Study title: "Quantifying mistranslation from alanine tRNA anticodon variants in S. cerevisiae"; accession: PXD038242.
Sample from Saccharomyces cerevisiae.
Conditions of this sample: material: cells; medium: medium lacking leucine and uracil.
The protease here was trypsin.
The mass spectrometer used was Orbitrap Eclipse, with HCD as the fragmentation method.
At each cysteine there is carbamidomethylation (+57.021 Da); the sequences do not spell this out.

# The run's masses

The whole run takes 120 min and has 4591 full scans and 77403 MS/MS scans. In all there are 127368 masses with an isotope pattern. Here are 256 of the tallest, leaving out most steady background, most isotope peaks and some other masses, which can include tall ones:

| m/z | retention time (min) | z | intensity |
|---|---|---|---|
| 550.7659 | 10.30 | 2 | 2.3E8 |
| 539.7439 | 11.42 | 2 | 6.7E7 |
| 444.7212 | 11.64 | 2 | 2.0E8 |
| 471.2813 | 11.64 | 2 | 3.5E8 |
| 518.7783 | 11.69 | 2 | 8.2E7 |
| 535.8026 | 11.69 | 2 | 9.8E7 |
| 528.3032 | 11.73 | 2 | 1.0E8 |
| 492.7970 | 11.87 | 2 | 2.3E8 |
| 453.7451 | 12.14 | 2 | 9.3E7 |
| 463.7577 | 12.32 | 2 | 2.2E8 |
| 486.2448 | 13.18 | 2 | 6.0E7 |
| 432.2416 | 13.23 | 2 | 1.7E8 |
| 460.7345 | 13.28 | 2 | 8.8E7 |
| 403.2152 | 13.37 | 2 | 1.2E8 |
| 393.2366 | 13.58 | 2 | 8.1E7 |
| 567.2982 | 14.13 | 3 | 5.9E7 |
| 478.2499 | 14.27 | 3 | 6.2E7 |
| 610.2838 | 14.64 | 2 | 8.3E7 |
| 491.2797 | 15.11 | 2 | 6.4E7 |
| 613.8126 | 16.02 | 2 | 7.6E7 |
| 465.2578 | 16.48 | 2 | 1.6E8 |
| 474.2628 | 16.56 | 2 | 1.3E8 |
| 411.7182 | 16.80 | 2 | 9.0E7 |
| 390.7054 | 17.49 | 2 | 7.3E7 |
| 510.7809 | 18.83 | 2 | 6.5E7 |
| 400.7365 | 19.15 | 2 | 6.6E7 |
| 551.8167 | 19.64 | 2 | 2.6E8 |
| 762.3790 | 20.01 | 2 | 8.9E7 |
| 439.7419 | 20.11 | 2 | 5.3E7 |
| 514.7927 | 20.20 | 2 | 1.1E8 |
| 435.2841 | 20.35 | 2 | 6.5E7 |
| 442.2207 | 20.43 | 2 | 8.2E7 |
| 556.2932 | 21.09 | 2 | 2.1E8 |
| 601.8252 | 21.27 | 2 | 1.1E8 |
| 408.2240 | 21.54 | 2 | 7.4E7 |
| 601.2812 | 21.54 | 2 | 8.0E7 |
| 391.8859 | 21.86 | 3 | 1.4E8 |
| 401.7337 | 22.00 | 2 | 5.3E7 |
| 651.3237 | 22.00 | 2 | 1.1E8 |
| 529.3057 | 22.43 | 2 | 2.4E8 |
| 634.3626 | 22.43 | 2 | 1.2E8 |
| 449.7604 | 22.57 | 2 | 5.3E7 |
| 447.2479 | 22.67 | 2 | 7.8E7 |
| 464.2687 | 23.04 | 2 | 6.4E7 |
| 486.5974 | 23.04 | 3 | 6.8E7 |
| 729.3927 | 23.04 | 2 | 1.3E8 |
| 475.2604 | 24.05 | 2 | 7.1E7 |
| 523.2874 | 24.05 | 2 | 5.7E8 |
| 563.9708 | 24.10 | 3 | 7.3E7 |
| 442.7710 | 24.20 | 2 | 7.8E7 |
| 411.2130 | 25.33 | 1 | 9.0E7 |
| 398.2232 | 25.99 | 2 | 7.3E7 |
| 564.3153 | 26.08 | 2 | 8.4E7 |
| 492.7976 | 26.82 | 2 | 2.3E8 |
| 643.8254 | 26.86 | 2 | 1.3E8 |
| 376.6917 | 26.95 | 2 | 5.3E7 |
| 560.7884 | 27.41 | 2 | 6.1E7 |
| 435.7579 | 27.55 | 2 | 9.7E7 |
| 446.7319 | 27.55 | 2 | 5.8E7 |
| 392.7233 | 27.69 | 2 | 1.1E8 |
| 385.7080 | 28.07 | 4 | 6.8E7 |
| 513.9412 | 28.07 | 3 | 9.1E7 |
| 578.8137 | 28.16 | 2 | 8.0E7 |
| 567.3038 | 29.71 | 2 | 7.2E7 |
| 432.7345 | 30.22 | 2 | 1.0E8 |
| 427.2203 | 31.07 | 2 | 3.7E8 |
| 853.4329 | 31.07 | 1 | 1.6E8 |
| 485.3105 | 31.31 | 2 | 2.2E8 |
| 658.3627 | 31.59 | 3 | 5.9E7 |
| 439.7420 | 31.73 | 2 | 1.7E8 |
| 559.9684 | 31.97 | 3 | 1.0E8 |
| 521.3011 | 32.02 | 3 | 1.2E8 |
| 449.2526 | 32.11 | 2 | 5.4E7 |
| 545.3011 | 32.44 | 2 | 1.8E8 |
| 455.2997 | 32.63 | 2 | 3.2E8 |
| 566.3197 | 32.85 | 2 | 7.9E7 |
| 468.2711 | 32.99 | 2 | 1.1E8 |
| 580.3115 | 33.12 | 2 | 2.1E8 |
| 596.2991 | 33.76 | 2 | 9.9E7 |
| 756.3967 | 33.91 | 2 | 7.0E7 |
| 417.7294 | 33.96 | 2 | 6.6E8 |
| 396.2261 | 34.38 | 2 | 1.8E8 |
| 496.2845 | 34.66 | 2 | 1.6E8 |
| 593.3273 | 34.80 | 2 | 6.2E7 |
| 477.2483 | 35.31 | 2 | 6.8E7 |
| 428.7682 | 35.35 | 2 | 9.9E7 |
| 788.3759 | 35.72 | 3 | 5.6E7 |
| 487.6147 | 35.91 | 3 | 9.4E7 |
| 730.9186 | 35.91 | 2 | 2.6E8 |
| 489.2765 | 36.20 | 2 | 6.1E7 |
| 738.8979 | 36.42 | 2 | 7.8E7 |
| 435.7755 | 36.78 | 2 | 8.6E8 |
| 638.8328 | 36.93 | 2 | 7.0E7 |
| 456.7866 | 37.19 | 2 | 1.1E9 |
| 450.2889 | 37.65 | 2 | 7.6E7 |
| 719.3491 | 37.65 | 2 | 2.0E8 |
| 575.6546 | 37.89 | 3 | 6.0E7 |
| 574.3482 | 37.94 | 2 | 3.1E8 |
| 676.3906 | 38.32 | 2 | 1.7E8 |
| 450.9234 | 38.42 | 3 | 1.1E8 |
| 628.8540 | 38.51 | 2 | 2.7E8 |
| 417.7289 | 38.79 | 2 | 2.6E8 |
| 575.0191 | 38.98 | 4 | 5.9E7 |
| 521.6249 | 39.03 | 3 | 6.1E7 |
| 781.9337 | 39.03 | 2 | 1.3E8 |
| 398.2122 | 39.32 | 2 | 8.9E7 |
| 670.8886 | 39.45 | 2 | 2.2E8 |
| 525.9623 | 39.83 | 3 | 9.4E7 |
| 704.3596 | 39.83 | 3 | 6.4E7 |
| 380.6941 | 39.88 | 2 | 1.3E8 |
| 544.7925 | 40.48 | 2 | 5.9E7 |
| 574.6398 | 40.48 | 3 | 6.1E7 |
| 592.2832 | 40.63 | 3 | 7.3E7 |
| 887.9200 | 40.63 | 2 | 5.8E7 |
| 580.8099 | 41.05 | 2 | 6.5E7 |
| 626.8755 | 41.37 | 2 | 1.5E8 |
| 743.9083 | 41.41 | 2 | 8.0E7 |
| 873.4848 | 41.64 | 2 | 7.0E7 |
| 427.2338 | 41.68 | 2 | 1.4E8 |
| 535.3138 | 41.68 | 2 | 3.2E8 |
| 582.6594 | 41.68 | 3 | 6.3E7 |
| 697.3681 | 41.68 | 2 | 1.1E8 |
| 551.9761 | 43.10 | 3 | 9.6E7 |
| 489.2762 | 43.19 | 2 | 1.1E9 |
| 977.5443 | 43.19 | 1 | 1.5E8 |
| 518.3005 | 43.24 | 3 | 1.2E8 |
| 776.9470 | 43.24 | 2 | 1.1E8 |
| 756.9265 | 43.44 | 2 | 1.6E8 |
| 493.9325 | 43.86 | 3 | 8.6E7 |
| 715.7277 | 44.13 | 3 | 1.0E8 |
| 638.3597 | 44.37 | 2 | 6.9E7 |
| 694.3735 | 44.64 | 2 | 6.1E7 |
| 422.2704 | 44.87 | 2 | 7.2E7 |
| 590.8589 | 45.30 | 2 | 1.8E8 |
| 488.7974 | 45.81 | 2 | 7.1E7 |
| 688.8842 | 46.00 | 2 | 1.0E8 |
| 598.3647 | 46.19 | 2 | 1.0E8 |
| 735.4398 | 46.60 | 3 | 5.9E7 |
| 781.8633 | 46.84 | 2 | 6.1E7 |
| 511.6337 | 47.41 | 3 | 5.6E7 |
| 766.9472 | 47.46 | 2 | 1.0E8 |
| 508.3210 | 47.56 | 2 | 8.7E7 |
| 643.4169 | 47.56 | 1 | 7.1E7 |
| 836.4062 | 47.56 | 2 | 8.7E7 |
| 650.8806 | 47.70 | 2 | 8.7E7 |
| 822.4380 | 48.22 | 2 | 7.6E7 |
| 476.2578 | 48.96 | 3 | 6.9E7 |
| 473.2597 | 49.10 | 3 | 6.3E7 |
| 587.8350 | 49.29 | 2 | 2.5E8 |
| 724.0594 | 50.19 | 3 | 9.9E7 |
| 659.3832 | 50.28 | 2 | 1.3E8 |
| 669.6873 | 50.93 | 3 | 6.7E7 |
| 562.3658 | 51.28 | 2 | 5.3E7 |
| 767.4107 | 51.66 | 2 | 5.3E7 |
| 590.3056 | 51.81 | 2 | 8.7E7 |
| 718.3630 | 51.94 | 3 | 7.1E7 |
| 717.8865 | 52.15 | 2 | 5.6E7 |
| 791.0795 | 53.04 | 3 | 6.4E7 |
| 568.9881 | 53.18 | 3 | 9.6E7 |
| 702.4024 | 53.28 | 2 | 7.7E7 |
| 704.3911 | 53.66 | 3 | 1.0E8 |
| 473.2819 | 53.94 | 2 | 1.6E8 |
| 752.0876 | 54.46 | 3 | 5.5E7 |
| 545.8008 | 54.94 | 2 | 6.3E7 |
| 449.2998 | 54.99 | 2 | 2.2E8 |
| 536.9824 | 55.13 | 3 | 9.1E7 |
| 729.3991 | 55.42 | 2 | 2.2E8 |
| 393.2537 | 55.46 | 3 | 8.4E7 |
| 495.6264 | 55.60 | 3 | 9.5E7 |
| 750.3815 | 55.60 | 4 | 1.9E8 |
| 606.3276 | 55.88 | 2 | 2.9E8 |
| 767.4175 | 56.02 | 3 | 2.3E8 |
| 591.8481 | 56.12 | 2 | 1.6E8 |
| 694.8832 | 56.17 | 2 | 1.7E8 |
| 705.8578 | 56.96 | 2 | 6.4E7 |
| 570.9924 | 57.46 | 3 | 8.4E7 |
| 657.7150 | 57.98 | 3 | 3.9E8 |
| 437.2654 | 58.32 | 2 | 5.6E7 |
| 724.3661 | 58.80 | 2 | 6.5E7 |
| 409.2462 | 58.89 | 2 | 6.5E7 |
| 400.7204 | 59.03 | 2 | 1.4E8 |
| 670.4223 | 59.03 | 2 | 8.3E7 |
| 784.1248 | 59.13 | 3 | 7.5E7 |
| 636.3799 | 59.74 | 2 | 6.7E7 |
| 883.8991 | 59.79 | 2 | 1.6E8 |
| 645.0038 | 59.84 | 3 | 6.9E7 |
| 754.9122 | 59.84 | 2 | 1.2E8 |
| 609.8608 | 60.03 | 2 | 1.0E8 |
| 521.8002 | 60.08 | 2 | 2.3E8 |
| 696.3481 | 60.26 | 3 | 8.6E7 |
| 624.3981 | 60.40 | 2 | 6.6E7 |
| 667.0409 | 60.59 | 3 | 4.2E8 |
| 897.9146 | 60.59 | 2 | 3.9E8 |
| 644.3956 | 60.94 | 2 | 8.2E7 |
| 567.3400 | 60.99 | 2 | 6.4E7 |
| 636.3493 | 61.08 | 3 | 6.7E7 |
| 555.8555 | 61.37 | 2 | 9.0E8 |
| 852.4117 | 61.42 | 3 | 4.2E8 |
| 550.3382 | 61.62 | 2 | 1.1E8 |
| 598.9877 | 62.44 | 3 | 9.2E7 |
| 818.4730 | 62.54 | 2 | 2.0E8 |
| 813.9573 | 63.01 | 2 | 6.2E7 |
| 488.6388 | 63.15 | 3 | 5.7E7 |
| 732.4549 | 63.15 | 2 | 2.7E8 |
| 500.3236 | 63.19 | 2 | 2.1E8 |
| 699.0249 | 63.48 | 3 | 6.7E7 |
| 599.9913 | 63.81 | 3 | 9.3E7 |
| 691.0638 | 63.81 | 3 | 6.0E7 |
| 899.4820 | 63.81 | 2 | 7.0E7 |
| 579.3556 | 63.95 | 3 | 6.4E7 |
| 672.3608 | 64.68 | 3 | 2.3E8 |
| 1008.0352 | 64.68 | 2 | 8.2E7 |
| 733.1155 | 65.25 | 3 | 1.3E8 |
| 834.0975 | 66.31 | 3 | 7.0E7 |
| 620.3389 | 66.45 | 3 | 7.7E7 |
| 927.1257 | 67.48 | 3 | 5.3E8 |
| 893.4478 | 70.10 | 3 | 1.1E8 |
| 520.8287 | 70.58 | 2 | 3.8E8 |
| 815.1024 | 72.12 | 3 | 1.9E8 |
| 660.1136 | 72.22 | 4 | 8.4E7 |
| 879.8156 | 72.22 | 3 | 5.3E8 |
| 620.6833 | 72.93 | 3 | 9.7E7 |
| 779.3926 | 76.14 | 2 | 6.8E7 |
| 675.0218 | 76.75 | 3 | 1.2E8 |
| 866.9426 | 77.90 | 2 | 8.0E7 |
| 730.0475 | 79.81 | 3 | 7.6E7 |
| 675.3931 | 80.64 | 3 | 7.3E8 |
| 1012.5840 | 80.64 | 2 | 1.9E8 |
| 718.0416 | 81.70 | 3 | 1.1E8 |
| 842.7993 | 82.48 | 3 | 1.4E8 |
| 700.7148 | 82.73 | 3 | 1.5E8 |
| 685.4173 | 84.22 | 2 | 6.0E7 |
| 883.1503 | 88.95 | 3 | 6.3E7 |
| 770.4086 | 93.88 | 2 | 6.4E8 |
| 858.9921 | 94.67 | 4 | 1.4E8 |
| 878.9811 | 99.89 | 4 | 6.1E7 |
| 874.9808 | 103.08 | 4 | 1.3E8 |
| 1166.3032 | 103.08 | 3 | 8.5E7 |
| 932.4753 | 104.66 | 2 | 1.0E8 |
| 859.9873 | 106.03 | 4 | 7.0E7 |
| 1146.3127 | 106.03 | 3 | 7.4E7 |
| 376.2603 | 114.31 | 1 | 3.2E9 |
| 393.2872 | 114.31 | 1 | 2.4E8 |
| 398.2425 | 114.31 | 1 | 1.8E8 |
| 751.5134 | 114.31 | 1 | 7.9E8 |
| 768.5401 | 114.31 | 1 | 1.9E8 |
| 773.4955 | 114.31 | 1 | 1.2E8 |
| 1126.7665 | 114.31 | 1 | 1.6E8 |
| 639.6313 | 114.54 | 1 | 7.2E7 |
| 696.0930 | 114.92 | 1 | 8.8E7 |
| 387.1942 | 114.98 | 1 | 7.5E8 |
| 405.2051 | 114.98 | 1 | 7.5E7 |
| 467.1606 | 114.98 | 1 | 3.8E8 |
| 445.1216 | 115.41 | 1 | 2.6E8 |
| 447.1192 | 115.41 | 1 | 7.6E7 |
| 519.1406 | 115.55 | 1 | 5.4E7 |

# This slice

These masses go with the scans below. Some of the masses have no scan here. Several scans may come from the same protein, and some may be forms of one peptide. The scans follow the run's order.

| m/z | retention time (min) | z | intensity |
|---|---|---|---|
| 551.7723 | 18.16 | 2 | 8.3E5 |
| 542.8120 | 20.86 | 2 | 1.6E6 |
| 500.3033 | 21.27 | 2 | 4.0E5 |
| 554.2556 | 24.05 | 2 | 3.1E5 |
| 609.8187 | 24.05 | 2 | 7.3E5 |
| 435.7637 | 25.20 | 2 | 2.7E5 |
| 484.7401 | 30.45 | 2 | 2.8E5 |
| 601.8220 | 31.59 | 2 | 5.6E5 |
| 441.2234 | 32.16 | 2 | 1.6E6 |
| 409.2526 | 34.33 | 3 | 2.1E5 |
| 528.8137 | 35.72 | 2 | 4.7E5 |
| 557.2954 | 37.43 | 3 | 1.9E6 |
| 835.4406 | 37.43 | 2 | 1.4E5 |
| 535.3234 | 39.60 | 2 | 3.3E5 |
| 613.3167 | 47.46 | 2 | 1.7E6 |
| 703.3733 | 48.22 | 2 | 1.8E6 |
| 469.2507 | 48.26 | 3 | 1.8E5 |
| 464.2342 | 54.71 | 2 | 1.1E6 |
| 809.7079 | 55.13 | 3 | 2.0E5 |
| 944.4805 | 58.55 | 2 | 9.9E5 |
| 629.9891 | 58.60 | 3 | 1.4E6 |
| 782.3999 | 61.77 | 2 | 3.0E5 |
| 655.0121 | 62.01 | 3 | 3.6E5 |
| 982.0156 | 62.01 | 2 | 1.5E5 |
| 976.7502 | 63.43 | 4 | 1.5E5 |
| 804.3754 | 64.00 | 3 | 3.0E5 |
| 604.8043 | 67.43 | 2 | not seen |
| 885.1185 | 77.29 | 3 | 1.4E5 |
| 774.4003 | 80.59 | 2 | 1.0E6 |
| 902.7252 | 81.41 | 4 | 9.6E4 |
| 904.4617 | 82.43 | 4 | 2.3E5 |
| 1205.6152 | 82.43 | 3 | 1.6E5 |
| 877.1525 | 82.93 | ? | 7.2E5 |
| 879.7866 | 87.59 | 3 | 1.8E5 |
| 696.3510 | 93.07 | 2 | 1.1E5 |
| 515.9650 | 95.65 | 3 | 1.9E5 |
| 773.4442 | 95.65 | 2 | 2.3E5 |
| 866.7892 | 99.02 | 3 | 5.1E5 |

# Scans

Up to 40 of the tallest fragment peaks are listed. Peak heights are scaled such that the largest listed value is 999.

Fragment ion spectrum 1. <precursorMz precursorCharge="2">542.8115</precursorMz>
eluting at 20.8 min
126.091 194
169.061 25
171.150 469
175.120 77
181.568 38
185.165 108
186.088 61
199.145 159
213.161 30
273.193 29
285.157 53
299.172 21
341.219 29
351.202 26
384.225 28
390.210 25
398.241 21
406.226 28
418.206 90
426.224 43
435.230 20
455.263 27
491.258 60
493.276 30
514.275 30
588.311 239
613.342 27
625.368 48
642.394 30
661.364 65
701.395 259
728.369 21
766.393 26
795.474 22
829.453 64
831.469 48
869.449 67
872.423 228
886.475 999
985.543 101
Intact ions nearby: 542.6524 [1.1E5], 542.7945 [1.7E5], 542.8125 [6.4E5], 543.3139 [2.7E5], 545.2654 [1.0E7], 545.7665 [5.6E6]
Labelled peaks:
126.091,immonium K(ac)-NH3
171.150,a2
175.120,y1
186.088,internal-GQ
199.145,b2
285.157,internal-K(+42.01)N
299.172,internal-GQI
351.202,y5²⁺
384.225,b4
398.241,internal-IK(+42.01)N
406.226,y6-H2O²⁺
418.206,y3
435.230,y7-NH3²⁺
493.276,y8²⁺
588.311,y4
701.395,y5
829.453,y6
869.449,y7-NH3
886.475,y7
985.543,y8
Peptide: VVGQIK(+42.01)NER
Est. probability: 0.99
Probably co-isolated: LVGSDVGQGPR (2+), giving b2 213.161, y5 514.275, y6 613.342, y7 728.369, y9 872.423

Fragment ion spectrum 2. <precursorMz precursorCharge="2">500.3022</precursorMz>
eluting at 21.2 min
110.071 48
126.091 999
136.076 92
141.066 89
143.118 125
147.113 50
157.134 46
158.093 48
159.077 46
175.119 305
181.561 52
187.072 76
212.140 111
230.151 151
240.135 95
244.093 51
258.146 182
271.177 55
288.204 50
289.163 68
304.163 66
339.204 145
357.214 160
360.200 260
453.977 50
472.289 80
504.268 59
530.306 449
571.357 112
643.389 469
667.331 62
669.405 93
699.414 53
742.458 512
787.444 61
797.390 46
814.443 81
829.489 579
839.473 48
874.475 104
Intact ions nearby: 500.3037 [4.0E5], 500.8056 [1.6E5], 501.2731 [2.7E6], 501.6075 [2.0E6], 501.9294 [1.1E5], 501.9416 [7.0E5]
Labelled peaks:
126.091,immonium K(ac)-NH3
143.118,a1
158.093,y1-NH3
175.119,y1
230.151,a2
240.135,b2-H2O
258.146,b2
289.163,y2
339.204,b3-H2O
357.214,b3
360.200,y3
530.306,y4
643.389,y5
742.458,y6
829.489,y7
Peptide: K(+42.01)SVIK(+42.01)ANR
Est. probability: 0.90

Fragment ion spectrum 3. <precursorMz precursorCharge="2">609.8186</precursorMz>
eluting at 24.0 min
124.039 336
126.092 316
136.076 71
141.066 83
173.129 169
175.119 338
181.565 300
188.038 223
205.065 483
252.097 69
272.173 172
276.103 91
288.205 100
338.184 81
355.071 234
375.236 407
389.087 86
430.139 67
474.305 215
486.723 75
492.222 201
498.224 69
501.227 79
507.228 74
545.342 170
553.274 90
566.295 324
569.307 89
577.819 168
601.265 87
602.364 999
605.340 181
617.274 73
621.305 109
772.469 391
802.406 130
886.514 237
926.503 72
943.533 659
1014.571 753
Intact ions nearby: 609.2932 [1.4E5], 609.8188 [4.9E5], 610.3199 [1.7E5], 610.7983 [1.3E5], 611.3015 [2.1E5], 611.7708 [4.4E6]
Labelled peaks:
126.092,immonium K(ac)-NH3
141.066,b2-CH4SO
175.119,y1
205.065,b2
276.103,b3
288.205,y2
375.236,y3
430.139,b5-NH3
474.305,y4
545.342,y5
553.274,b6-CH4SO
577.819,precursor-CH4SO²⁺
602.364,y6
617.274,b6
772.469,y7
886.514,y8
926.503,y9-NH3
943.533,y9
1014.571,y10
Peptide: GM(+15.99)AGNK(+42.01)GAVSIR
Est. probability: 0.99

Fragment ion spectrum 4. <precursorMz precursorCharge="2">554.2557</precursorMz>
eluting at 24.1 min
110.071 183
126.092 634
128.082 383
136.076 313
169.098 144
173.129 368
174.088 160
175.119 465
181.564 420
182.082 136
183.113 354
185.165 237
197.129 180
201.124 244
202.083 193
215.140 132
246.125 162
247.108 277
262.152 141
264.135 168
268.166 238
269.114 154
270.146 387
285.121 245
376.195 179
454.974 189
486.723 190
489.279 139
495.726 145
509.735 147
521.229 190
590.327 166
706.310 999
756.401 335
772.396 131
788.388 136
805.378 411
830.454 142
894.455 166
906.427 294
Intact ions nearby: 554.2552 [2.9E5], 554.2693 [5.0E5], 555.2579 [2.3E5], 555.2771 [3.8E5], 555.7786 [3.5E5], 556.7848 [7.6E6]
Labelled peaks:
174.088,a2
175.119,y1
202.083,b2
285.121,b3-H2O
521.229,y3
706.310,y5
805.378,y6
906.427,y7
Peptide: NSTVGQWCR
Est. probability: 0.99

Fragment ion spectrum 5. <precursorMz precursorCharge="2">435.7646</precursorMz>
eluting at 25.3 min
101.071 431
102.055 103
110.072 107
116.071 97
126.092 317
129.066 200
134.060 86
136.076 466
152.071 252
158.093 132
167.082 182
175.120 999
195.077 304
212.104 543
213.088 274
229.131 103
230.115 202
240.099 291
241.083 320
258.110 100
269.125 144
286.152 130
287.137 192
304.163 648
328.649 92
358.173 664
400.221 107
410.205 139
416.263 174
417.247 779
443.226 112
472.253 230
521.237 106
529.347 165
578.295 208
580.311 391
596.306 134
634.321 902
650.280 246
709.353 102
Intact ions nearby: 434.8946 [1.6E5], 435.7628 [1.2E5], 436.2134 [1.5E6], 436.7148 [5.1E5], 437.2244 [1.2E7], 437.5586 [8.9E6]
Labelled peaks:
101.071,immonium Q
126.092,immonium K(ac)-NH3
158.093,y1-NH3
175.120,y1
286.152,y2-NH3
416.263,y3
529.347,y4
Peptide: GNK(+42.01)LLQR
Est. probability: 0.55

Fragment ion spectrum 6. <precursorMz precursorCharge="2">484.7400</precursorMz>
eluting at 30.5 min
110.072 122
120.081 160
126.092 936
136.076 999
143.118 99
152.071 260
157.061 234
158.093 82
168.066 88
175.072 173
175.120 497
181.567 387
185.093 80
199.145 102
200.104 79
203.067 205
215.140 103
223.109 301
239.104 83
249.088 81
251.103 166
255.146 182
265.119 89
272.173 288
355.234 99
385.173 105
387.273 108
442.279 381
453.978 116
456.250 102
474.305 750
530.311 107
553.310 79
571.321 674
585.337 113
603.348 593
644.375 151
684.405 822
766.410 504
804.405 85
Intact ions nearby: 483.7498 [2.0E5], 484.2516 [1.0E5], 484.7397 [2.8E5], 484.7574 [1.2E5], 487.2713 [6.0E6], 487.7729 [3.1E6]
Labelled peaks:
136.076,immonium Y
158.093,y1-NH3
175.072,a2
175.120,y1
203.067,b2
387.273,y3
474.305,y4
585.337,y5-H2O
603.348,y5
766.410,y6
Peptide: SDYESIVR
Est. probability: 0.99

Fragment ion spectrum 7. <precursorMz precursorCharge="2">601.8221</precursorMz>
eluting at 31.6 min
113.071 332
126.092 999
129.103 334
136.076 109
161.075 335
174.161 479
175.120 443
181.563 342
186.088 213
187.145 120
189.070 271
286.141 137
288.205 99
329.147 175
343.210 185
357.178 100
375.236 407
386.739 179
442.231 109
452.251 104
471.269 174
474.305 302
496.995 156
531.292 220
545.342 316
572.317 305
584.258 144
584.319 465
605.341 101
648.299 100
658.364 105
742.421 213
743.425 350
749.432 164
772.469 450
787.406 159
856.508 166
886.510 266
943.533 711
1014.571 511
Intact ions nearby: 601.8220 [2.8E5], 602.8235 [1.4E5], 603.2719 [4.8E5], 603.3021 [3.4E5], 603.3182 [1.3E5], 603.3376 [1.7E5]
Compared with scan 3, the neutral mass is about 15.99 Da lighter. Recurring here: scan 3's y2, y3, y4, y5, y7, y8, y9 and y10. Moved by the same mass: that scan's b2 to 189.070.
Labelled peaks:
126.092,immonium K(ac)-NH3
161.075,a2
175.120,y1
189.070,b2
288.205,y2
375.236,y3
386.739,y7²⁺
474.305,y4
545.342,y5
584.258,b6-NH3
772.469,y7
886.510,y8
943.533,y9
1014.571,y10
Peptide: GMAGNK(+42.01)GAVSIR
Est. probability: 0.99

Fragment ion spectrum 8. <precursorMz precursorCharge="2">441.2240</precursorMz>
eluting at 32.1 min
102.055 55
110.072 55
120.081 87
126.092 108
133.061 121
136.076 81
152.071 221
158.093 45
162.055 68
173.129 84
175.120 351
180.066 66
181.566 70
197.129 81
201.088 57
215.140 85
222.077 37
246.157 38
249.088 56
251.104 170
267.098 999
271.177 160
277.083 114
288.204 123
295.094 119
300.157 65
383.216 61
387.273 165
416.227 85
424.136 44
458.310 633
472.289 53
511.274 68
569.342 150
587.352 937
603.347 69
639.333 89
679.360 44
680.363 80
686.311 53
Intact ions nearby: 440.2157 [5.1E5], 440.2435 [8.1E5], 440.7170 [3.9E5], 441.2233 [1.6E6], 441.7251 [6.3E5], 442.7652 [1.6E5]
Labelled peaks:
102.055,immonium E
136.076,immonium Y
158.093,y1-NH3
175.120,y1
251.104,a2
387.273,y3
603.347,y5
Peptide: DYESIVR
Est. probability: 0.35

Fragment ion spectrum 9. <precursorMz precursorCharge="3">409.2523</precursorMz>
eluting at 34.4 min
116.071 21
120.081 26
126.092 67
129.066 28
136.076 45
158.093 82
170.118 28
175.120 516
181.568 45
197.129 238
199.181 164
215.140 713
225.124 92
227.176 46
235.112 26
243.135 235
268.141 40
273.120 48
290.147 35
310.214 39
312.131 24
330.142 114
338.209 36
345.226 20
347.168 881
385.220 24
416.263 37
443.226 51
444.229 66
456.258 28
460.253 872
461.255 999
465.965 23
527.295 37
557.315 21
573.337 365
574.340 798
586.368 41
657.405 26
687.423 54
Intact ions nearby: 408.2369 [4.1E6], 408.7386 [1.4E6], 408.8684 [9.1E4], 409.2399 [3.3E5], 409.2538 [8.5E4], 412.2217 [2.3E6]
Labelled peaks:
126.092,immonium K(ac)-NH3
158.093,y1-NH3
175.120,y1
385.220,b3
416.263,y3
456.258,b4
527.295,b5
586.368,y4
Peptide: RIDAAIK(+42.01)IQR
Est. probability: 0.90

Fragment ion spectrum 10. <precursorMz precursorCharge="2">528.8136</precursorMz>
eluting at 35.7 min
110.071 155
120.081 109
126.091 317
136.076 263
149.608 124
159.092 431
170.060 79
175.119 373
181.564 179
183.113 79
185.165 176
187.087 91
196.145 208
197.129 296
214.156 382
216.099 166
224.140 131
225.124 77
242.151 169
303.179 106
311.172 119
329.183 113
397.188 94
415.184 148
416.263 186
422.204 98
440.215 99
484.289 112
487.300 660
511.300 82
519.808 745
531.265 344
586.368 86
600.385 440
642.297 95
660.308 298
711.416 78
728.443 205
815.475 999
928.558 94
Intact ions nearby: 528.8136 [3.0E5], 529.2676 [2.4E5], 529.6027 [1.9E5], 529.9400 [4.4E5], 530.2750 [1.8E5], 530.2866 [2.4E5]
Labelled peaks:
175.119,y1
214.156,a2
216.099,internal-SQ
224.140,b2-H2O
225.124,b2-NH3
242.151,b2
303.179,y2
311.172,b3-H2O
329.183,b3
416.263,y3
440.215,b4-NH3
487.300,y4
519.808,precursor-H2O²⁺
600.385,y5
711.416,y6-NH3
728.443,y6
815.475,y7
928.558,y8
Peptide: QLSQIALQR
Est. probability: 0.99

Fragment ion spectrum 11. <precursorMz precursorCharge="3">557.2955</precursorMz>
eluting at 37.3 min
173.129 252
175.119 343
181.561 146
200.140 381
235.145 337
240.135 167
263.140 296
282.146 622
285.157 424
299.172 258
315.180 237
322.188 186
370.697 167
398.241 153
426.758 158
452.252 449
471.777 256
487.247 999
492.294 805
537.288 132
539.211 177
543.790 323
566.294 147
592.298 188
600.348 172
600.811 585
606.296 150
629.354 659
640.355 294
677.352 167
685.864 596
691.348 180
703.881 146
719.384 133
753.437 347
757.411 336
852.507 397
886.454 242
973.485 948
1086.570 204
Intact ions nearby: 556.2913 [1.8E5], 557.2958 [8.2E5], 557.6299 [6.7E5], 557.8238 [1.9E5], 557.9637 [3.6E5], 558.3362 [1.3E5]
Labelled peaks:
175.119,y1
282.146,b2-H2O
285.157,internal-K(+42.01)N
315.180,y5²⁺
322.188,y2
370.697,y6-NH3²⁺
398.241,internal-K(+42.01)NI
452.252,b3-H2O
487.247,y8²⁺
492.294,y4
543.790,y9²⁺
566.294,b4-H2O
592.298,y10-NH3²⁺
600.811,y10²⁺
629.354,y5
677.352,y11-NH3²⁺
685.864,y11²⁺
757.411,y6
886.454,y7
973.485,y8
1086.570,y9
Peptide: EK(+42.01)K(+42.01)NISEQHGIFR
Est. probability: 0.90

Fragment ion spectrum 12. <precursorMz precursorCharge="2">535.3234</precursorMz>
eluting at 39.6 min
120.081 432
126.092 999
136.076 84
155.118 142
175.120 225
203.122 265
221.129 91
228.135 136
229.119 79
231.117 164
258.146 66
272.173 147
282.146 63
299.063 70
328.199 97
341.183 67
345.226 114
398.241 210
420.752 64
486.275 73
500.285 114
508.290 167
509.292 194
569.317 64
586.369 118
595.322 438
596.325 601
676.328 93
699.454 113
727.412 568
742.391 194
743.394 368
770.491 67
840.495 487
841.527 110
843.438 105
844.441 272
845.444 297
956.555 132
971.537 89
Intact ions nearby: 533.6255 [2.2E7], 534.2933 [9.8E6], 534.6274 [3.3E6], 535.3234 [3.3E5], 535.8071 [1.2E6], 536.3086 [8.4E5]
Relative to scan 9, the neutral mass is about 156.10 Da lighter. Recurring here: scan 9's y1 and y4. Moved by the same mass: that scan's b3 to 229.119 (b2 here).
Labelled peaks:
126.092,immonium K(ac)-NH3
175.120,y1
229.119,b2
282.146,b3-H2O
586.369,y4
699.454,y5
770.491,y6
841.527,y7
956.555,y8
Peptide: IDAAIK(+42.01)IQR
Est. probability: 0.90

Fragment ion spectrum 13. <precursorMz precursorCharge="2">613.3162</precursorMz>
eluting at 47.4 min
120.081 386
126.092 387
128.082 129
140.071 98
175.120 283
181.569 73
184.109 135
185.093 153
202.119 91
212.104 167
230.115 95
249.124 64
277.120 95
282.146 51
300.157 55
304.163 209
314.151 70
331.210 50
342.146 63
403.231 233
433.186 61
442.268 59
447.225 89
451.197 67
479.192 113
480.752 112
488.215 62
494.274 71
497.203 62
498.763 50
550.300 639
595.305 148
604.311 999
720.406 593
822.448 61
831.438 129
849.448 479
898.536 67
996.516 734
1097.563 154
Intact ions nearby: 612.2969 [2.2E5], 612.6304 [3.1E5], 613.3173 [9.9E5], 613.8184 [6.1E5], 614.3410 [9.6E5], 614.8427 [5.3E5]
Labelled peaks:
120.081,immonium F
126.092,immonium K(ac)-NH3
175.120,y1
202.119,a2
212.104,b2-H2O
230.115,b2
249.124,internal-TF
277.120,internal-FE
282.146,internal-EK(+42.01)-H2O
300.157,internal-EK(+42.01)
304.163,y2
403.231,y3
447.225,internal-FEK(+42.01)
488.215,b4-H2O
498.763,y7²⁺
550.300,y4
604.311,precursor-H2O²⁺
720.406,y5
831.438,y6-H2O
849.448,y6
996.516,y7
1097.563,y8
Peptide: QTFEK(+42.01)FVER
Est. probability: 0.99

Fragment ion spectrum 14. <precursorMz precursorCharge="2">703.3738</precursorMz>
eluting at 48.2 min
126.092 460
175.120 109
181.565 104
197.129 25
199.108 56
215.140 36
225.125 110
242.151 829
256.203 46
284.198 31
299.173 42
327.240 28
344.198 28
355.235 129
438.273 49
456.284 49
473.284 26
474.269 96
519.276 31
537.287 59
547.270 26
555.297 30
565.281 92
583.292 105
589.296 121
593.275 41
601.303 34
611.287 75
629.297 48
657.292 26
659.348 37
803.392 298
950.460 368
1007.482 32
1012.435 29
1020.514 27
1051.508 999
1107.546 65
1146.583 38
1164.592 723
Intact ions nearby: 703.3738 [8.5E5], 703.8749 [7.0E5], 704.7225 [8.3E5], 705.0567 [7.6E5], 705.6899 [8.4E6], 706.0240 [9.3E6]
Labelled peaks:
126.092,immonium K(ac)-NH3
175.120,y1
197.129,internal-IT-H2O
215.140,internal-IT
225.125,b2-NH3
242.151,b2
256.203,internal-K(+42.01)I-CO
284.198,internal-K(+42.01)I
327.240,a3
355.235,b3
438.273,b4-H2O
456.284,b4
474.269,y3
589.296,y4
803.392,y6
950.460,y7
1051.508,y8
1146.583,y9-H2O
1164.592,y9
Peptide: AK(+42.01)ITFVDDK(+42.01)ER
Est. probability: 0.90

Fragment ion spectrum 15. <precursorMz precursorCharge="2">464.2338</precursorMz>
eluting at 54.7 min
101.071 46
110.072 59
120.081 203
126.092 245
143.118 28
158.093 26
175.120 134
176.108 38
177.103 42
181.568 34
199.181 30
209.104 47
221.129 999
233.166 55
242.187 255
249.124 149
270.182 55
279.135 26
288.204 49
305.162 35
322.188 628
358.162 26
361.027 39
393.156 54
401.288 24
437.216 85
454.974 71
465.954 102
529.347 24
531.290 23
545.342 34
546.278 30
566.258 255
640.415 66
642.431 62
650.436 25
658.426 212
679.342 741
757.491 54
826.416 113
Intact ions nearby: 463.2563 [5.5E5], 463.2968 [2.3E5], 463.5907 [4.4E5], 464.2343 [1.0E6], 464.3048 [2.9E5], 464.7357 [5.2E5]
Labelled peaks:
120.081,immonium F
158.093,y1-NH3
175.120,y1
221.129,a2
249.124,b2
305.162,y2-NH3
322.188,y2
358.162,internal-LED
437.216,y3
566.258,y4
679.342,y5
826.416,y6
Peptide: TFLEDFR
Est. probability: 0.99

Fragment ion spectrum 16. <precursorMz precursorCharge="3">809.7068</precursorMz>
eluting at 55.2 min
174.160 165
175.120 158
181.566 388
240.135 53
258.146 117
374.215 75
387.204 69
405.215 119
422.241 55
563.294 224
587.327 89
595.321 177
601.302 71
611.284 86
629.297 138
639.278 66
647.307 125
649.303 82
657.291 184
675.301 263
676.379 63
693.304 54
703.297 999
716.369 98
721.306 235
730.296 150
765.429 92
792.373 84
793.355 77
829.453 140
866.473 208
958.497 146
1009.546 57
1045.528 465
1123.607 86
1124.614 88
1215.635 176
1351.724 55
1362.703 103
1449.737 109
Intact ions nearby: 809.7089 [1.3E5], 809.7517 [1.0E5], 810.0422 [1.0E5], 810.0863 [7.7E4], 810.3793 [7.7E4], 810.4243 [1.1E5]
Labelled peaks:
175.120,y1
374.215,y6-H2O²⁺
595.321,y5
765.429,y6
866.473,y7
1123.607,y9
1124.614,y9 isotope
Peptide: AFM(+15.99)GDYLSCNESK(+42.01)TK(+42.01)GSYIR
Est. probability: 0.40

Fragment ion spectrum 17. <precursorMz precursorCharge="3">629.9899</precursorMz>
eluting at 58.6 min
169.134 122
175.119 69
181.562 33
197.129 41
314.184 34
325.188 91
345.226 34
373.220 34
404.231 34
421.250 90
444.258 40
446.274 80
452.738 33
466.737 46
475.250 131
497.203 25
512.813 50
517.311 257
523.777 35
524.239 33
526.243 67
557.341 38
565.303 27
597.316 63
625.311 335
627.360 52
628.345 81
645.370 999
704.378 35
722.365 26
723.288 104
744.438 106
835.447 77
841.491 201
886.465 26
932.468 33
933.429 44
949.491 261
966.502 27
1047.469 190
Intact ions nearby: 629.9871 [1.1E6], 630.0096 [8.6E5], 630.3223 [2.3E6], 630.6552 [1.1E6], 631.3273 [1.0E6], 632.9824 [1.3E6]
Labelled peaks:
169.134,internal-VP-CO
175.119,y1
197.129,internal-VP
314.184,y6-H2O²⁺
325.188,internal-PLN
345.226,y3
421.250,y8²⁺
446.274,y4
475.250,b9-H3PO4²⁺
517.311,y5
523.777,b10-H3PO4²⁺
524.239,b9²⁺
526.243,b5-H3PO4
625.311,b6-H3PO4
627.360,y6-H2O
628.345,y6-NH3
645.370,y6
722.365,b7-H3PO4
723.288,b6
744.438,y7
835.447,b8-H3PO4
841.491,y8
933.429,b8
949.491,b9-H3PO4
1047.469,b9
Peptide: GS(+79.97)VYHVPLNPVQATAVR
Est. probability: 0.95

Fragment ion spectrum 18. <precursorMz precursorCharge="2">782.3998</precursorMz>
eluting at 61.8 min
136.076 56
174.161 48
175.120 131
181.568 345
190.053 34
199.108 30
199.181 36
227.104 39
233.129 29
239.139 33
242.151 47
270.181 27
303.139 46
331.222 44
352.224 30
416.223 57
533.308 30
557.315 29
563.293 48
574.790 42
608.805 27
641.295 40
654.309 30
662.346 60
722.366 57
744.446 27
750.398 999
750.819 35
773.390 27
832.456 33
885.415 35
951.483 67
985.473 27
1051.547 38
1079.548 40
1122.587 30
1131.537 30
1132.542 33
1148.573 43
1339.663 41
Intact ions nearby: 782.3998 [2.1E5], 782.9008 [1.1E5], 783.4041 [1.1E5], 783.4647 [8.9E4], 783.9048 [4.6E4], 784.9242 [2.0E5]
Labelled peaks:
175.120,y1
190.053,b1
239.139,b2-CH4SO
303.139,b2
331.222,y2
352.224,b3-CH4SO
416.223,b3
557.315,y4
563.293,b4
574.790,y9²⁺
750.398,precursor-CH4SO²⁺
773.390,precursor-H2O²⁺
885.415,y7-NH3
1131.537,y9-NH3
1132.542,y9-NH3 isotope
1148.573,y9
Peptide: (+42.01)-M(+15.99)IIFVSEEPERR
Est. probability: 0.99

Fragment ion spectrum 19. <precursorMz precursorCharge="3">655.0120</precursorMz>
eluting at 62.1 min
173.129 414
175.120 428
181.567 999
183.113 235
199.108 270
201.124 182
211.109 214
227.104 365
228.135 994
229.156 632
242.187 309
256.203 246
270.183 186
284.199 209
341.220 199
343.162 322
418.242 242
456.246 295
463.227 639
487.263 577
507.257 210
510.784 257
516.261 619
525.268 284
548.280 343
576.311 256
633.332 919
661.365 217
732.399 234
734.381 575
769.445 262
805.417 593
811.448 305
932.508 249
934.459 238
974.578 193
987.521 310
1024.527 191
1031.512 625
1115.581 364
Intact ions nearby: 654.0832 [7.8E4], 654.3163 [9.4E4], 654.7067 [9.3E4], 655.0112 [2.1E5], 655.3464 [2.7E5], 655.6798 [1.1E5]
Labelled peaks:
173.129,a2
175.120,y1
183.113,b2-H2O
199.108,internal-PE-CO
201.124,b2
227.104,internal-PE
228.135,internal-GK(+42.01)
256.203,internal-K(+42.01)L-CO
284.199,internal-K(+42.01)L
341.220,internal-GK(+42.01)L
343.162,internal-DGK(+42.01)
456.246,internal-LDGK(+42.01)
463.227,y4
507.257,y10-H2O²⁺
516.261,y10²⁺
525.268,b5-H2O
576.311,y5
633.332,y6
734.381,y7
769.445,b7
805.417,y8
932.508,b8
934.459,y9
1031.512,y10
Peptide: SLDGK(+42.01)LIYPEATGISSNR
Est. probability: 0.99

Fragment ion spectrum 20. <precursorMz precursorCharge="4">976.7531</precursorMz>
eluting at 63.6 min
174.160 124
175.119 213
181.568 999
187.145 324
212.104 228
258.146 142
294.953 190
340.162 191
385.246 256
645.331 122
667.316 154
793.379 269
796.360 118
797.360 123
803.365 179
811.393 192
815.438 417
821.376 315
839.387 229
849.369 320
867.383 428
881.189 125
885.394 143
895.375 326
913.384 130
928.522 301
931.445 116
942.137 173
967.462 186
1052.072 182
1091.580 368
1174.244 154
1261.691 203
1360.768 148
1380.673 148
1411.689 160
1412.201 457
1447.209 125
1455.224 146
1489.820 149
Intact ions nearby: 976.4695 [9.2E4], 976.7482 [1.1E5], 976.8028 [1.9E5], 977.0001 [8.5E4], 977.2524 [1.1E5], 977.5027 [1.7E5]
Labelled peaks:
175.119,y1
187.145,a2
340.162,internal-PNQ
385.246,b3
645.331,y5
815.438,y7
928.522,y8
1052.072,y17²⁺
1091.580,y9
1261.691,y10
1360.768,y11
1411.689,y23²⁺
1412.201,y23²⁺ isotope
1455.224,y24²⁺
Peptide: TIK(+42.01)PNQTK(+42.01)SPNDYDDHQVLHQVK(+42.01)YLGLQENVR
Est. probability: 0.40

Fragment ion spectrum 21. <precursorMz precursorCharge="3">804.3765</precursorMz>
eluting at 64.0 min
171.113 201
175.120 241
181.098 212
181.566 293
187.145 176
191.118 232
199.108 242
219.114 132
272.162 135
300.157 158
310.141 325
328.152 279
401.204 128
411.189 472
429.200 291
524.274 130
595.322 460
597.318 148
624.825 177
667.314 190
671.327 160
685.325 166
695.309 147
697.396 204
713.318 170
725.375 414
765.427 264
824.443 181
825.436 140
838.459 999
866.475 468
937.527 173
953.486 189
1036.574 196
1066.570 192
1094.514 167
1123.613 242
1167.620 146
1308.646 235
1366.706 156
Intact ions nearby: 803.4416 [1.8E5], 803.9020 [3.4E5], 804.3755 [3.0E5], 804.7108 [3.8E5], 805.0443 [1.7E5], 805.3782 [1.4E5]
Labelled peaks:
175.120,y1
191.118,a2
219.114,b2
595.322,y5
765.427,y6
866.475,y7
1036.574,y8
1123.613,y9
1366.706,y11
Peptide: AFMGDYLSCNESK(+42.01)TK(+42.01)GSYIR
Est. probability: 0.40

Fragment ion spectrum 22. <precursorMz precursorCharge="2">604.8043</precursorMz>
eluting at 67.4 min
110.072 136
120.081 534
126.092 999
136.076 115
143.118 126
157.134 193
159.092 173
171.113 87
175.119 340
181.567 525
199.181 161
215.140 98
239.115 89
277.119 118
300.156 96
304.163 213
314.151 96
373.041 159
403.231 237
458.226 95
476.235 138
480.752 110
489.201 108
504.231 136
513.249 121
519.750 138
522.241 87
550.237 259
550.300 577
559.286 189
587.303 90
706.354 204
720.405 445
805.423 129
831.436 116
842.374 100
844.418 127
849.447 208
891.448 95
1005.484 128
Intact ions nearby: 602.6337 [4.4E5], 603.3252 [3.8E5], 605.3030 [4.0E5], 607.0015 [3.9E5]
Compared with scan 13, the neutral mass is about 17.02 Da lighter. The peaks in common include scan 13's y1, y2, y3, y4, y5 and y6.
Labelled peaks:
120.081,immonium F
126.092,immonium K(ac)-NH3
143.118,immonium K(ac)
175.119,y1
304.163,y2
403.231,y3
489.201,b4
550.300,y4
720.405,y5
831.436,y6-H2O
849.447,y6
Peptide: (-17.03)-QTFEK(+42.01)FVER
Est. probability: 0.99

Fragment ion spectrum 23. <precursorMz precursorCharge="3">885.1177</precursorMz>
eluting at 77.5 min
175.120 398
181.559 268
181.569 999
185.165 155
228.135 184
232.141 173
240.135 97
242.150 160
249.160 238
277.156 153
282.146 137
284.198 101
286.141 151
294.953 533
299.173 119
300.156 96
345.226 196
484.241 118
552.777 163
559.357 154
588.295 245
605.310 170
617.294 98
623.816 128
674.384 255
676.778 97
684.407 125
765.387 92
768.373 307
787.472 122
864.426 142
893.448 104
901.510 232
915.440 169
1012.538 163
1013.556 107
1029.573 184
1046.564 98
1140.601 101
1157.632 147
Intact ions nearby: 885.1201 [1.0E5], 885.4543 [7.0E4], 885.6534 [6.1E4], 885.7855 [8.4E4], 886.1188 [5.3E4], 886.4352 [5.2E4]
Labelled peaks:
175.120,y1
232.141,y2
249.160,a2
277.156,b2
284.198,internal-LLG
345.226,y3
559.357,y5
674.384,y6
765.387,b6
787.472,y7
901.510,y8
1012.538,y9-NH3
1029.573,y9
1140.601,y10-NH3
1157.632,y10
Peptide: IYINNFM(+15.99)DK(+42.01)EK(+42.01)QQNIDTLLGR
Est. probability: 0.90

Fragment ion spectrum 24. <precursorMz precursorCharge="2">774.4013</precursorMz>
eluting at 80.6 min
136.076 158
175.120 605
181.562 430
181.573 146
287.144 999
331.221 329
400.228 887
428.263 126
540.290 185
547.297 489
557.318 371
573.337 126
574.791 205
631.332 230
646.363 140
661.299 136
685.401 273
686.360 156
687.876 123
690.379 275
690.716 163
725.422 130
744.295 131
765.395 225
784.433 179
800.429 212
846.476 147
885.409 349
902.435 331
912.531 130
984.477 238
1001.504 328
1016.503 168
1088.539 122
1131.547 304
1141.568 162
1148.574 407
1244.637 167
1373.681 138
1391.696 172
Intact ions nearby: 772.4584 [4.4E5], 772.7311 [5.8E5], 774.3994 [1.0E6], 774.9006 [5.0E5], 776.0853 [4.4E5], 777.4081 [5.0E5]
Against scan 18, this peptide measures about 16.00 Da lighter. Shared peaks include scan 18's y1, y2, y4, y9 and y9²⁺. Shifted by that mass: that scan's b2 to 287.144, b3 to 400.228, b4 to 547.297.
Labelled peaks:
175.120,y1
287.144,b2
331.221,y2
400.228,b3
540.290,y4-NH3
547.297,b4
557.318,y4
574.791,y9²⁺
631.332,y10²⁺
646.363,b5
686.360,y5
687.876,y11²⁺
765.395,precursor-H2O²⁺
885.409,y7-NH3
902.435,y7
984.477,y8-NH3
1001.504,y8
1088.539,b9
1131.547,y9-NH3
1148.574,y9
1244.637,y10-NH3
1373.681,b11
Peptide: (+42.01)-MIIFVSEEPERR
Est. probability: 0.99

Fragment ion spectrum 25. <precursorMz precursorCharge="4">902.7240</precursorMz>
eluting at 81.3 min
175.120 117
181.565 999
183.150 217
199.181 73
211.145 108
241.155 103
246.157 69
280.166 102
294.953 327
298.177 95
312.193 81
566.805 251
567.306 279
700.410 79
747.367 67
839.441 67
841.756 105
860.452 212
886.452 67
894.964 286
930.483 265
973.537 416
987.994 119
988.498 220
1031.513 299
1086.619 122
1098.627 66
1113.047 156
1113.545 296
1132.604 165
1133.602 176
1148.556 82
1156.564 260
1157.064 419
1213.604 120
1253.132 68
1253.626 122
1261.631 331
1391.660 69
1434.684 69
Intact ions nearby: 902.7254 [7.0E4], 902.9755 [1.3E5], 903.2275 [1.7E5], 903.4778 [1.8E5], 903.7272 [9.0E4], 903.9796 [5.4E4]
Labelled peaks:
175.120,y1
183.150,internal-LP-CO
199.181,a2
211.145,internal-LP
280.166,internal-PLS-H2O
298.177,internal-PLS
566.805,y9²⁺
567.306,y9²⁺ isotope
839.441,y7
860.452,b7
886.452,y15-NH3²⁺
894.964,y15²⁺
930.483,y16²⁺
973.537,b8
987.994,y17²⁺
988.498,y17²⁺ isotope
1031.513,y18²⁺
1086.619,b9
1113.047,y19²⁺
1113.545,y19²⁺ isotope
1132.604,y9
1133.602,y9 isotope
1156.564,y20²⁺
1157.064,y20²⁺ isotope
1261.631,y22²⁺
Peptide: IIYK(+42.01)GENLLPLSYSDAPIMISDHRPVYAAYR
Est. probability: 0.65
Alternatives: (+42.01)-IIYKGENLLPLSYSDAPIMISDHRPVYAAYR, 0.20

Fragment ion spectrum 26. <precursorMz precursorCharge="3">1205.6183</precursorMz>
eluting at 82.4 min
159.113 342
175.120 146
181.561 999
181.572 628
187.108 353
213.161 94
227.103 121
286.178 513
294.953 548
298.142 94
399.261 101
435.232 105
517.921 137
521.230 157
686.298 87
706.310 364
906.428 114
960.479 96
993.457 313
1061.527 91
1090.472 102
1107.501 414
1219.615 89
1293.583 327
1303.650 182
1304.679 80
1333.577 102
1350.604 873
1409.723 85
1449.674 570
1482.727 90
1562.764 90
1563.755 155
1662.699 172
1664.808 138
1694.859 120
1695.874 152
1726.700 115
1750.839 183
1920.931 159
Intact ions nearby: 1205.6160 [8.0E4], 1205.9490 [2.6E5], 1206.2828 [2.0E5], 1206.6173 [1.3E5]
Compared with scan 4, this peptide measures about 2507.34 Da heavier. Shared peaks include that scan's y1, y3, y5 and y7.
Labelled peaks:
159.113,a2
175.120,y1
187.108,b2
213.161,internal-VL
286.178,b3
399.261,b4
521.230,y3
706.310,y5
906.428,y7
993.457,y8
1090.472,y9-NH3
1107.501,y9
1293.583,y10
1333.577,y11-NH3
1350.604,y11
1449.674,y12
1562.764,y13
1563.755,y13 isotope
1750.839,y15
1920.931,y16
Peptide: SVVLCNSTIK(+42.01)NHSLVK(+42.01)STIVGWNSTVGQWCR
Est. probability: 0.85

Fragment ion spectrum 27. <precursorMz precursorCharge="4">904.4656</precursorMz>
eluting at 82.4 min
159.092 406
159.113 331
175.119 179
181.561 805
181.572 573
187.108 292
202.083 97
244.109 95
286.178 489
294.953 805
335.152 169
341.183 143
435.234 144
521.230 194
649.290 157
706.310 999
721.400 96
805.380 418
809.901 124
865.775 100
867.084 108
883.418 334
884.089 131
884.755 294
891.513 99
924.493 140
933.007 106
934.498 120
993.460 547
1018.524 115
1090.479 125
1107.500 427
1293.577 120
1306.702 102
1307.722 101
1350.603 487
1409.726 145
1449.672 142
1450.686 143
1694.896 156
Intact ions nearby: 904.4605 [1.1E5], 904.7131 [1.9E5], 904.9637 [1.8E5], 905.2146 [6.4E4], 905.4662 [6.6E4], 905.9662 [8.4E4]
Same neutral mass as scan 26, at another charge and at about the same time. Shared peaks include that scan's y1, y3, y5, y8, y9, y10, y11 and y12.
Labelled peaks:
159.092,immonium W
159.113,a2
175.119,y1
187.108,b2
202.083,internal-NS
244.109,internal-GW
286.178,b3
335.152,y2
521.230,y3
649.290,y4
706.310,y5
805.380,y6
924.493,b16-NH3²⁺
933.007,b16²⁺
993.460,y8
1018.524,b18-NH3²⁺
1090.479,y9-NH3
1107.500,y9
1293.577,y10
1350.603,y11
1449.672,y12
1450.686,y12 isotope
1694.896,b15
Peptide: SVVLCNSTIK(+42.01)NHSLVK(+42.01)STIVGWNSTVGQWCR
Est. probability: 0.80

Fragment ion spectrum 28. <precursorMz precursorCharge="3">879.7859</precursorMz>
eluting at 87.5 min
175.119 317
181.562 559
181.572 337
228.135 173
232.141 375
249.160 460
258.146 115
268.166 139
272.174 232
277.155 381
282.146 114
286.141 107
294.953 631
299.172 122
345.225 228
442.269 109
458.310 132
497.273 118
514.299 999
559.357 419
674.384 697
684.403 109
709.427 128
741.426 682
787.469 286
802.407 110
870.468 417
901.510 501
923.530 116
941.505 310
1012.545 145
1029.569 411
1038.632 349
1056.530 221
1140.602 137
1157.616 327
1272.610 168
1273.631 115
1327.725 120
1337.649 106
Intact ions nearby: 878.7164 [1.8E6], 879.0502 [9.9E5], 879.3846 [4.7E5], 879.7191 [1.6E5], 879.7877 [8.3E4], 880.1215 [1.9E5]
Relative to scan 23, the neutral mass is about 16.00 Da lighter. The peaks in common include scan 23's y1, y2, y3, y5, y6, y7, y8 and y9.
Labelled peaks:
175.119,y1
228.135,internal-IN
232.141,y2
249.160,a2
258.146,internal-DK(+42.01)-CO
277.155,b2
286.141,internal-DK(+42.01)
299.172,internal-K(+42.01)Q
345.225,y3
458.310,y4
559.357,y5
674.384,y6
787.469,y7
901.510,y8
1012.545,y9-NH3
1029.569,y9
1140.602,y10-NH3
1327.725,y11
Peptide: IYINNFMDK(+42.01)EK(+42.01)QQNIDTLLGR
Est. probability: 0.85

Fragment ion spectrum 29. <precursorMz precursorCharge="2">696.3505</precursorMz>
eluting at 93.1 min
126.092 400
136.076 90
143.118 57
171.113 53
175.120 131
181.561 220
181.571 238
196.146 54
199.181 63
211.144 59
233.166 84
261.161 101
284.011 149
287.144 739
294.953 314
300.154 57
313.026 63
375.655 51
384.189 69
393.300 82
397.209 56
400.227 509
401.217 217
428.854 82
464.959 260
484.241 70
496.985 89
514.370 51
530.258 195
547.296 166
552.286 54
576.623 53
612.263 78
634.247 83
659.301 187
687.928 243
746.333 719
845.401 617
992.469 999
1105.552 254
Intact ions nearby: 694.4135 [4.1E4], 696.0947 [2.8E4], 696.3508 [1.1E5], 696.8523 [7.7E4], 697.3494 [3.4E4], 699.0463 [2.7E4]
Compared with scan 24, the neutral mass is about 156.10 Da lighter. Shared peaks include scan 24's b2, b3, b4 and y1. Moved by the same mass: scan 24's y4 to 401.217 (y3 here), y5 to 530.258 (y4 here), y7 to 746.333 (y6 here), y8 to 845.401 (y7 here), y9 to 992.469 (y8 here).
Labelled peaks:
175.120,y1
233.166,internal-IF-CO
261.161,internal-IF
287.144,b2
384.189,y3-NH3
400.227,b3
401.217,y3
530.258,y4
547.296,b4
659.301,y5
746.333,y6
845.401,y7
992.469,y8
1105.552,y9
Peptide: (+42.01)-MIIFVSEEPER
Est. probability: 0.99

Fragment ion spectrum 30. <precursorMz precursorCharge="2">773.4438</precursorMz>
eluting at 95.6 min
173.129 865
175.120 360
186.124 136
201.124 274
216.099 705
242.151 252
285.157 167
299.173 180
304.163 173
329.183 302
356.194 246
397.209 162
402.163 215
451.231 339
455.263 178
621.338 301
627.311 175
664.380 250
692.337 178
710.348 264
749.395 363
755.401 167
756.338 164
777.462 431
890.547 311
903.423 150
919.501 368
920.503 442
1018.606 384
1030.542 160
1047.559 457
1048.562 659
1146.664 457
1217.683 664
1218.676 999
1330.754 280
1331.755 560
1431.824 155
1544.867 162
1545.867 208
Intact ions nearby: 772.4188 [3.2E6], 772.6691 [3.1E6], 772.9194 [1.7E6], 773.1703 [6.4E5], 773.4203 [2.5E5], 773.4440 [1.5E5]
Labelled peaks:
175.120,y1
216.099,b2
299.173,internal-NLA
329.183,b3
664.380,y6
777.462,y7
890.547,y8
1018.606,y9
1146.664,y10
1545.867,precursor
Peptide: TNLAQQIISLAAFR
Est. probability: 0.99

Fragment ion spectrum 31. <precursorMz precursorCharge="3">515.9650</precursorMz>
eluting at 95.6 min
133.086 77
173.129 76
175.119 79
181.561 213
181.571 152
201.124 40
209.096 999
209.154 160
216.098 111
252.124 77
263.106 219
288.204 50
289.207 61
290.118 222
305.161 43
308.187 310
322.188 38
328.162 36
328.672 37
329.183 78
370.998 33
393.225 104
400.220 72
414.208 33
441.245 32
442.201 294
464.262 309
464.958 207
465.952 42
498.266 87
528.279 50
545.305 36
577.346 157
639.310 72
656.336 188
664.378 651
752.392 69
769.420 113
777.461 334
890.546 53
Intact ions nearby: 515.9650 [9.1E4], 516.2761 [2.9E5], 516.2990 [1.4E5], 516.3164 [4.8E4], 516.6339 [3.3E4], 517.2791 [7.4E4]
The same neutral mass as scan 30, in a different charge state and at about the same time. The peaks in common include that scan's b2, b3, y1, y6, y7 and y8.
Labelled peaks:
173.129,internal-IS-CO
175.119,y1
201.124,internal-IS
216.098,b2
305.161,y2-NH3
322.188,y2
328.162,internal-AQQ
329.183,b3
393.225,y3
400.220,b4
441.245,internal-LAQQ
464.262,y4
528.279,b5
577.346,y5
639.310,b6-NH3
656.336,b6
664.378,y6
752.392,b7-NH3
769.420,b7
777.461,y7
890.546,y8
Peptide: TNLAQQIISLAAFR
Est. probability: 0.99

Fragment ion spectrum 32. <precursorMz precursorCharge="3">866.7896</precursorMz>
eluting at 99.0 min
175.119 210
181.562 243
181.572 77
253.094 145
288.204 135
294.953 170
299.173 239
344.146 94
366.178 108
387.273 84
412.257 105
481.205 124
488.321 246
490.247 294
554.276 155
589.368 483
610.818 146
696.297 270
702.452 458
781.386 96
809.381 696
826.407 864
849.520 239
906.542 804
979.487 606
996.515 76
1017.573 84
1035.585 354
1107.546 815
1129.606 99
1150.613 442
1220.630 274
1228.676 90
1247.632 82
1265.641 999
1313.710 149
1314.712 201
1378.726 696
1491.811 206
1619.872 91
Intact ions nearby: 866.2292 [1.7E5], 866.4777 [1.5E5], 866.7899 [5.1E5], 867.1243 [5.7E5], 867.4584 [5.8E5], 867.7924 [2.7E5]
Labelled peaks:
175.119,y1
253.094,b2
288.204,y2
299.173,internal-K(+42.01)Q
344.146,internal-LDD
366.178,b3
387.273,y3
412.257,internal-LK(+42.01)Q
481.205,b4
488.321,y4
490.247,b8²⁺
554.276,b9²⁺
589.368,y5
610.818,b10²⁺
696.297,b6
702.452,y6
781.386,a7
809.381,b7
849.520,y7
906.542,y8
979.487,b8
1017.573,y9-H2O
1035.585,y9
1107.546,b9
1150.613,y10
1220.630,b10
1247.632,y11-H2O
1265.641,y11
1378.726,y12
1491.811,y13
1619.872,y14
Peptide: DHLDTNLK(+42.01)QILDDEGFLTTVIR
Est. probability: 0.98

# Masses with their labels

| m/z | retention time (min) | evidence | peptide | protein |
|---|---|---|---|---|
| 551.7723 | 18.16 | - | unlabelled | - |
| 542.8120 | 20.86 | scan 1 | VVGQIK(+42.01)NER | MYO3 |
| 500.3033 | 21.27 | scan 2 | K(+42.01)SVIK(+42.01)ANR | RXT2 |
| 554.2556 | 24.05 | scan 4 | NSTVGQWCR | PSA1 |
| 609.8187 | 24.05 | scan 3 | GM(+15.99)AGNK(+42.01)GAVSIR | INP53 |
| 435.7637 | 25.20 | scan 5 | GNK(+42.01)LLQR (uncertain) | RXT2, if the peptide is right |
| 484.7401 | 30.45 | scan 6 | SDYESIVR | INP53 |
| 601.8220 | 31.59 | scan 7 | GMAGNK(+42.01)GAVSIR | INP53 |
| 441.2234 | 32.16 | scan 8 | DYESIVR (only a guess) | INP53, if the peptide is right |
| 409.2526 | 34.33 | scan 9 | RIDAAIK(+42.01)IQR | MYO3 |
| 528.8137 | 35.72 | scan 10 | QLSQIALQR | RXT2 |
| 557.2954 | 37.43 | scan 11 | EK(+42.01)K(+42.01)NISEQHGIFR | INP53 |
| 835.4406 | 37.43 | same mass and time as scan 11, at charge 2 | EK(+42.01)K(+42.01)NISEQHGIFR | INP53 |
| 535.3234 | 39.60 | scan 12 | IDAAIK(+42.01)IQR | MYO3 |
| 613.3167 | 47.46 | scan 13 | QTFEK(+42.01)FVER | MYO3 |
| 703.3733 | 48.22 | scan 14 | AK(+42.01)ITFVDDK(+42.01)ER | INP53 |
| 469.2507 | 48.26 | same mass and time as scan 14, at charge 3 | AK(+42.01)ITFVDDK(+42.01)ER | INP53 |
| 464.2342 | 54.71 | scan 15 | TFLEDFR | INP53 |
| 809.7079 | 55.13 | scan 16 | AFM(+15.99)GDYLSCNESK(+42.01)TK(+42.01)GSYIR (only a guess) | MYO3, if the peptide is right |
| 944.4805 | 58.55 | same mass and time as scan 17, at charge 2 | GS(+79.97)VYHVPLNPVQATAVR | MYO3 |
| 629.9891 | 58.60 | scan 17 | GS(+79.97)VYHVPLNPVQATAVR | MYO3 |
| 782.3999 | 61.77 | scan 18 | (+42.01)-M(+15.99)IIFVSEEPERR | INP53 |
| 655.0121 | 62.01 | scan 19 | SLDGK(+42.01)LIYPEATGISSNR | RXT2 |
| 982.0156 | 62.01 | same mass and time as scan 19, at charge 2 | SLDGK(+42.01)LIYPEATGISSNR | RXT2 |
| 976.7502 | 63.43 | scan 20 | TIK(+42.01)PNQTK(+42.01)SPNDYDDHQVLHQVK(+42.01)YLGLQENVR (only a guess) | MYO3, if the peptide is right |
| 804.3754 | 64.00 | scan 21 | AFMGDYLSCNESK(+42.01)TK(+42.01)GSYIR (only a guess) | MYO3, if the peptide is right |
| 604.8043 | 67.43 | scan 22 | (-17.03)-QTFEK(+42.01)FVER | MYO3 |
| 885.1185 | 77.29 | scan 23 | IYINNFM(+15.99)DK(+42.01)EK(+42.01)QQNIDTLLGR | INP53 |
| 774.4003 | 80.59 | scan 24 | (+42.01)-MIIFVSEEPERR | INP53 |
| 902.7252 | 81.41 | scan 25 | IIYK(+42.01)GENLLPLSYSDAPIMISDHRPVYAAYR (site uncertain) | INP53 |
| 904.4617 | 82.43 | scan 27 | SVVLCNSTIK(+42.01)NHSLVK(+42.01)STIVGWNSTVGQWCR (uncertain) | PSA1, if the peptide is right |
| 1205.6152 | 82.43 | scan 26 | SVVLCNSTIK(+42.01)NHSLVK(+42.01)STIVGWNSTVGQWCR | PSA1 |
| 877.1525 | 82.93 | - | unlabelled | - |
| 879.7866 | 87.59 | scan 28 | IYINNFMDK(+42.01)EK(+42.01)QQNIDTLLGR | INP53 |
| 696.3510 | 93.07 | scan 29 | (+42.01)-MIIFVSEEPER | INP53 |
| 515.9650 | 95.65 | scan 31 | TNLAQQIISLAAFR | INP53 |
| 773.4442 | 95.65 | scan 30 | TNLAQQIISLAAFR | INP53 |
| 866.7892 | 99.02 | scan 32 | DHLDTNLK(+42.01)QILDDEGFLTTVIR | INP53 |

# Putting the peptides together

- Scans 1, 9, 12, 13, 17 and 22: 5 peptides of Myosin-3 (MYO3, P36006). These scans cover residues 217-225, 356-372, 646-654 and 736-745 of its 1272 residues. Scans 16, 20 and 21 may belong here too.
- Scans 2, 10 and 19: 3 peptides of Transcriptional regulatory protein RXT2 (RXT2, P38255). These scans cover residues 47-64, 333-341 and 354-361 of its 430 residues. Scan 5 may belong here too.
- Scans 3, 6, 7, 11, 14, 15, 18, 23, 24, 25, 28, 29, 30, 31 and 32: 11 peptides of Polyphosphatidylinositol phosphatase INP53 (INP53, Q12271). These scans cover residues 1-12, 197-218, 406-418, 428-448, 512-532, 680-691, 718-725 and 827-868 of its 1107 residues. Scan 8 may belong here too.
- Scans 4 and 26: 2 peptides of Mannose-1-phosphate guanyltransferase (PSA1, P41940). These scans cover residues 290-320 of its 361 residues. Scan 27 may belong here too.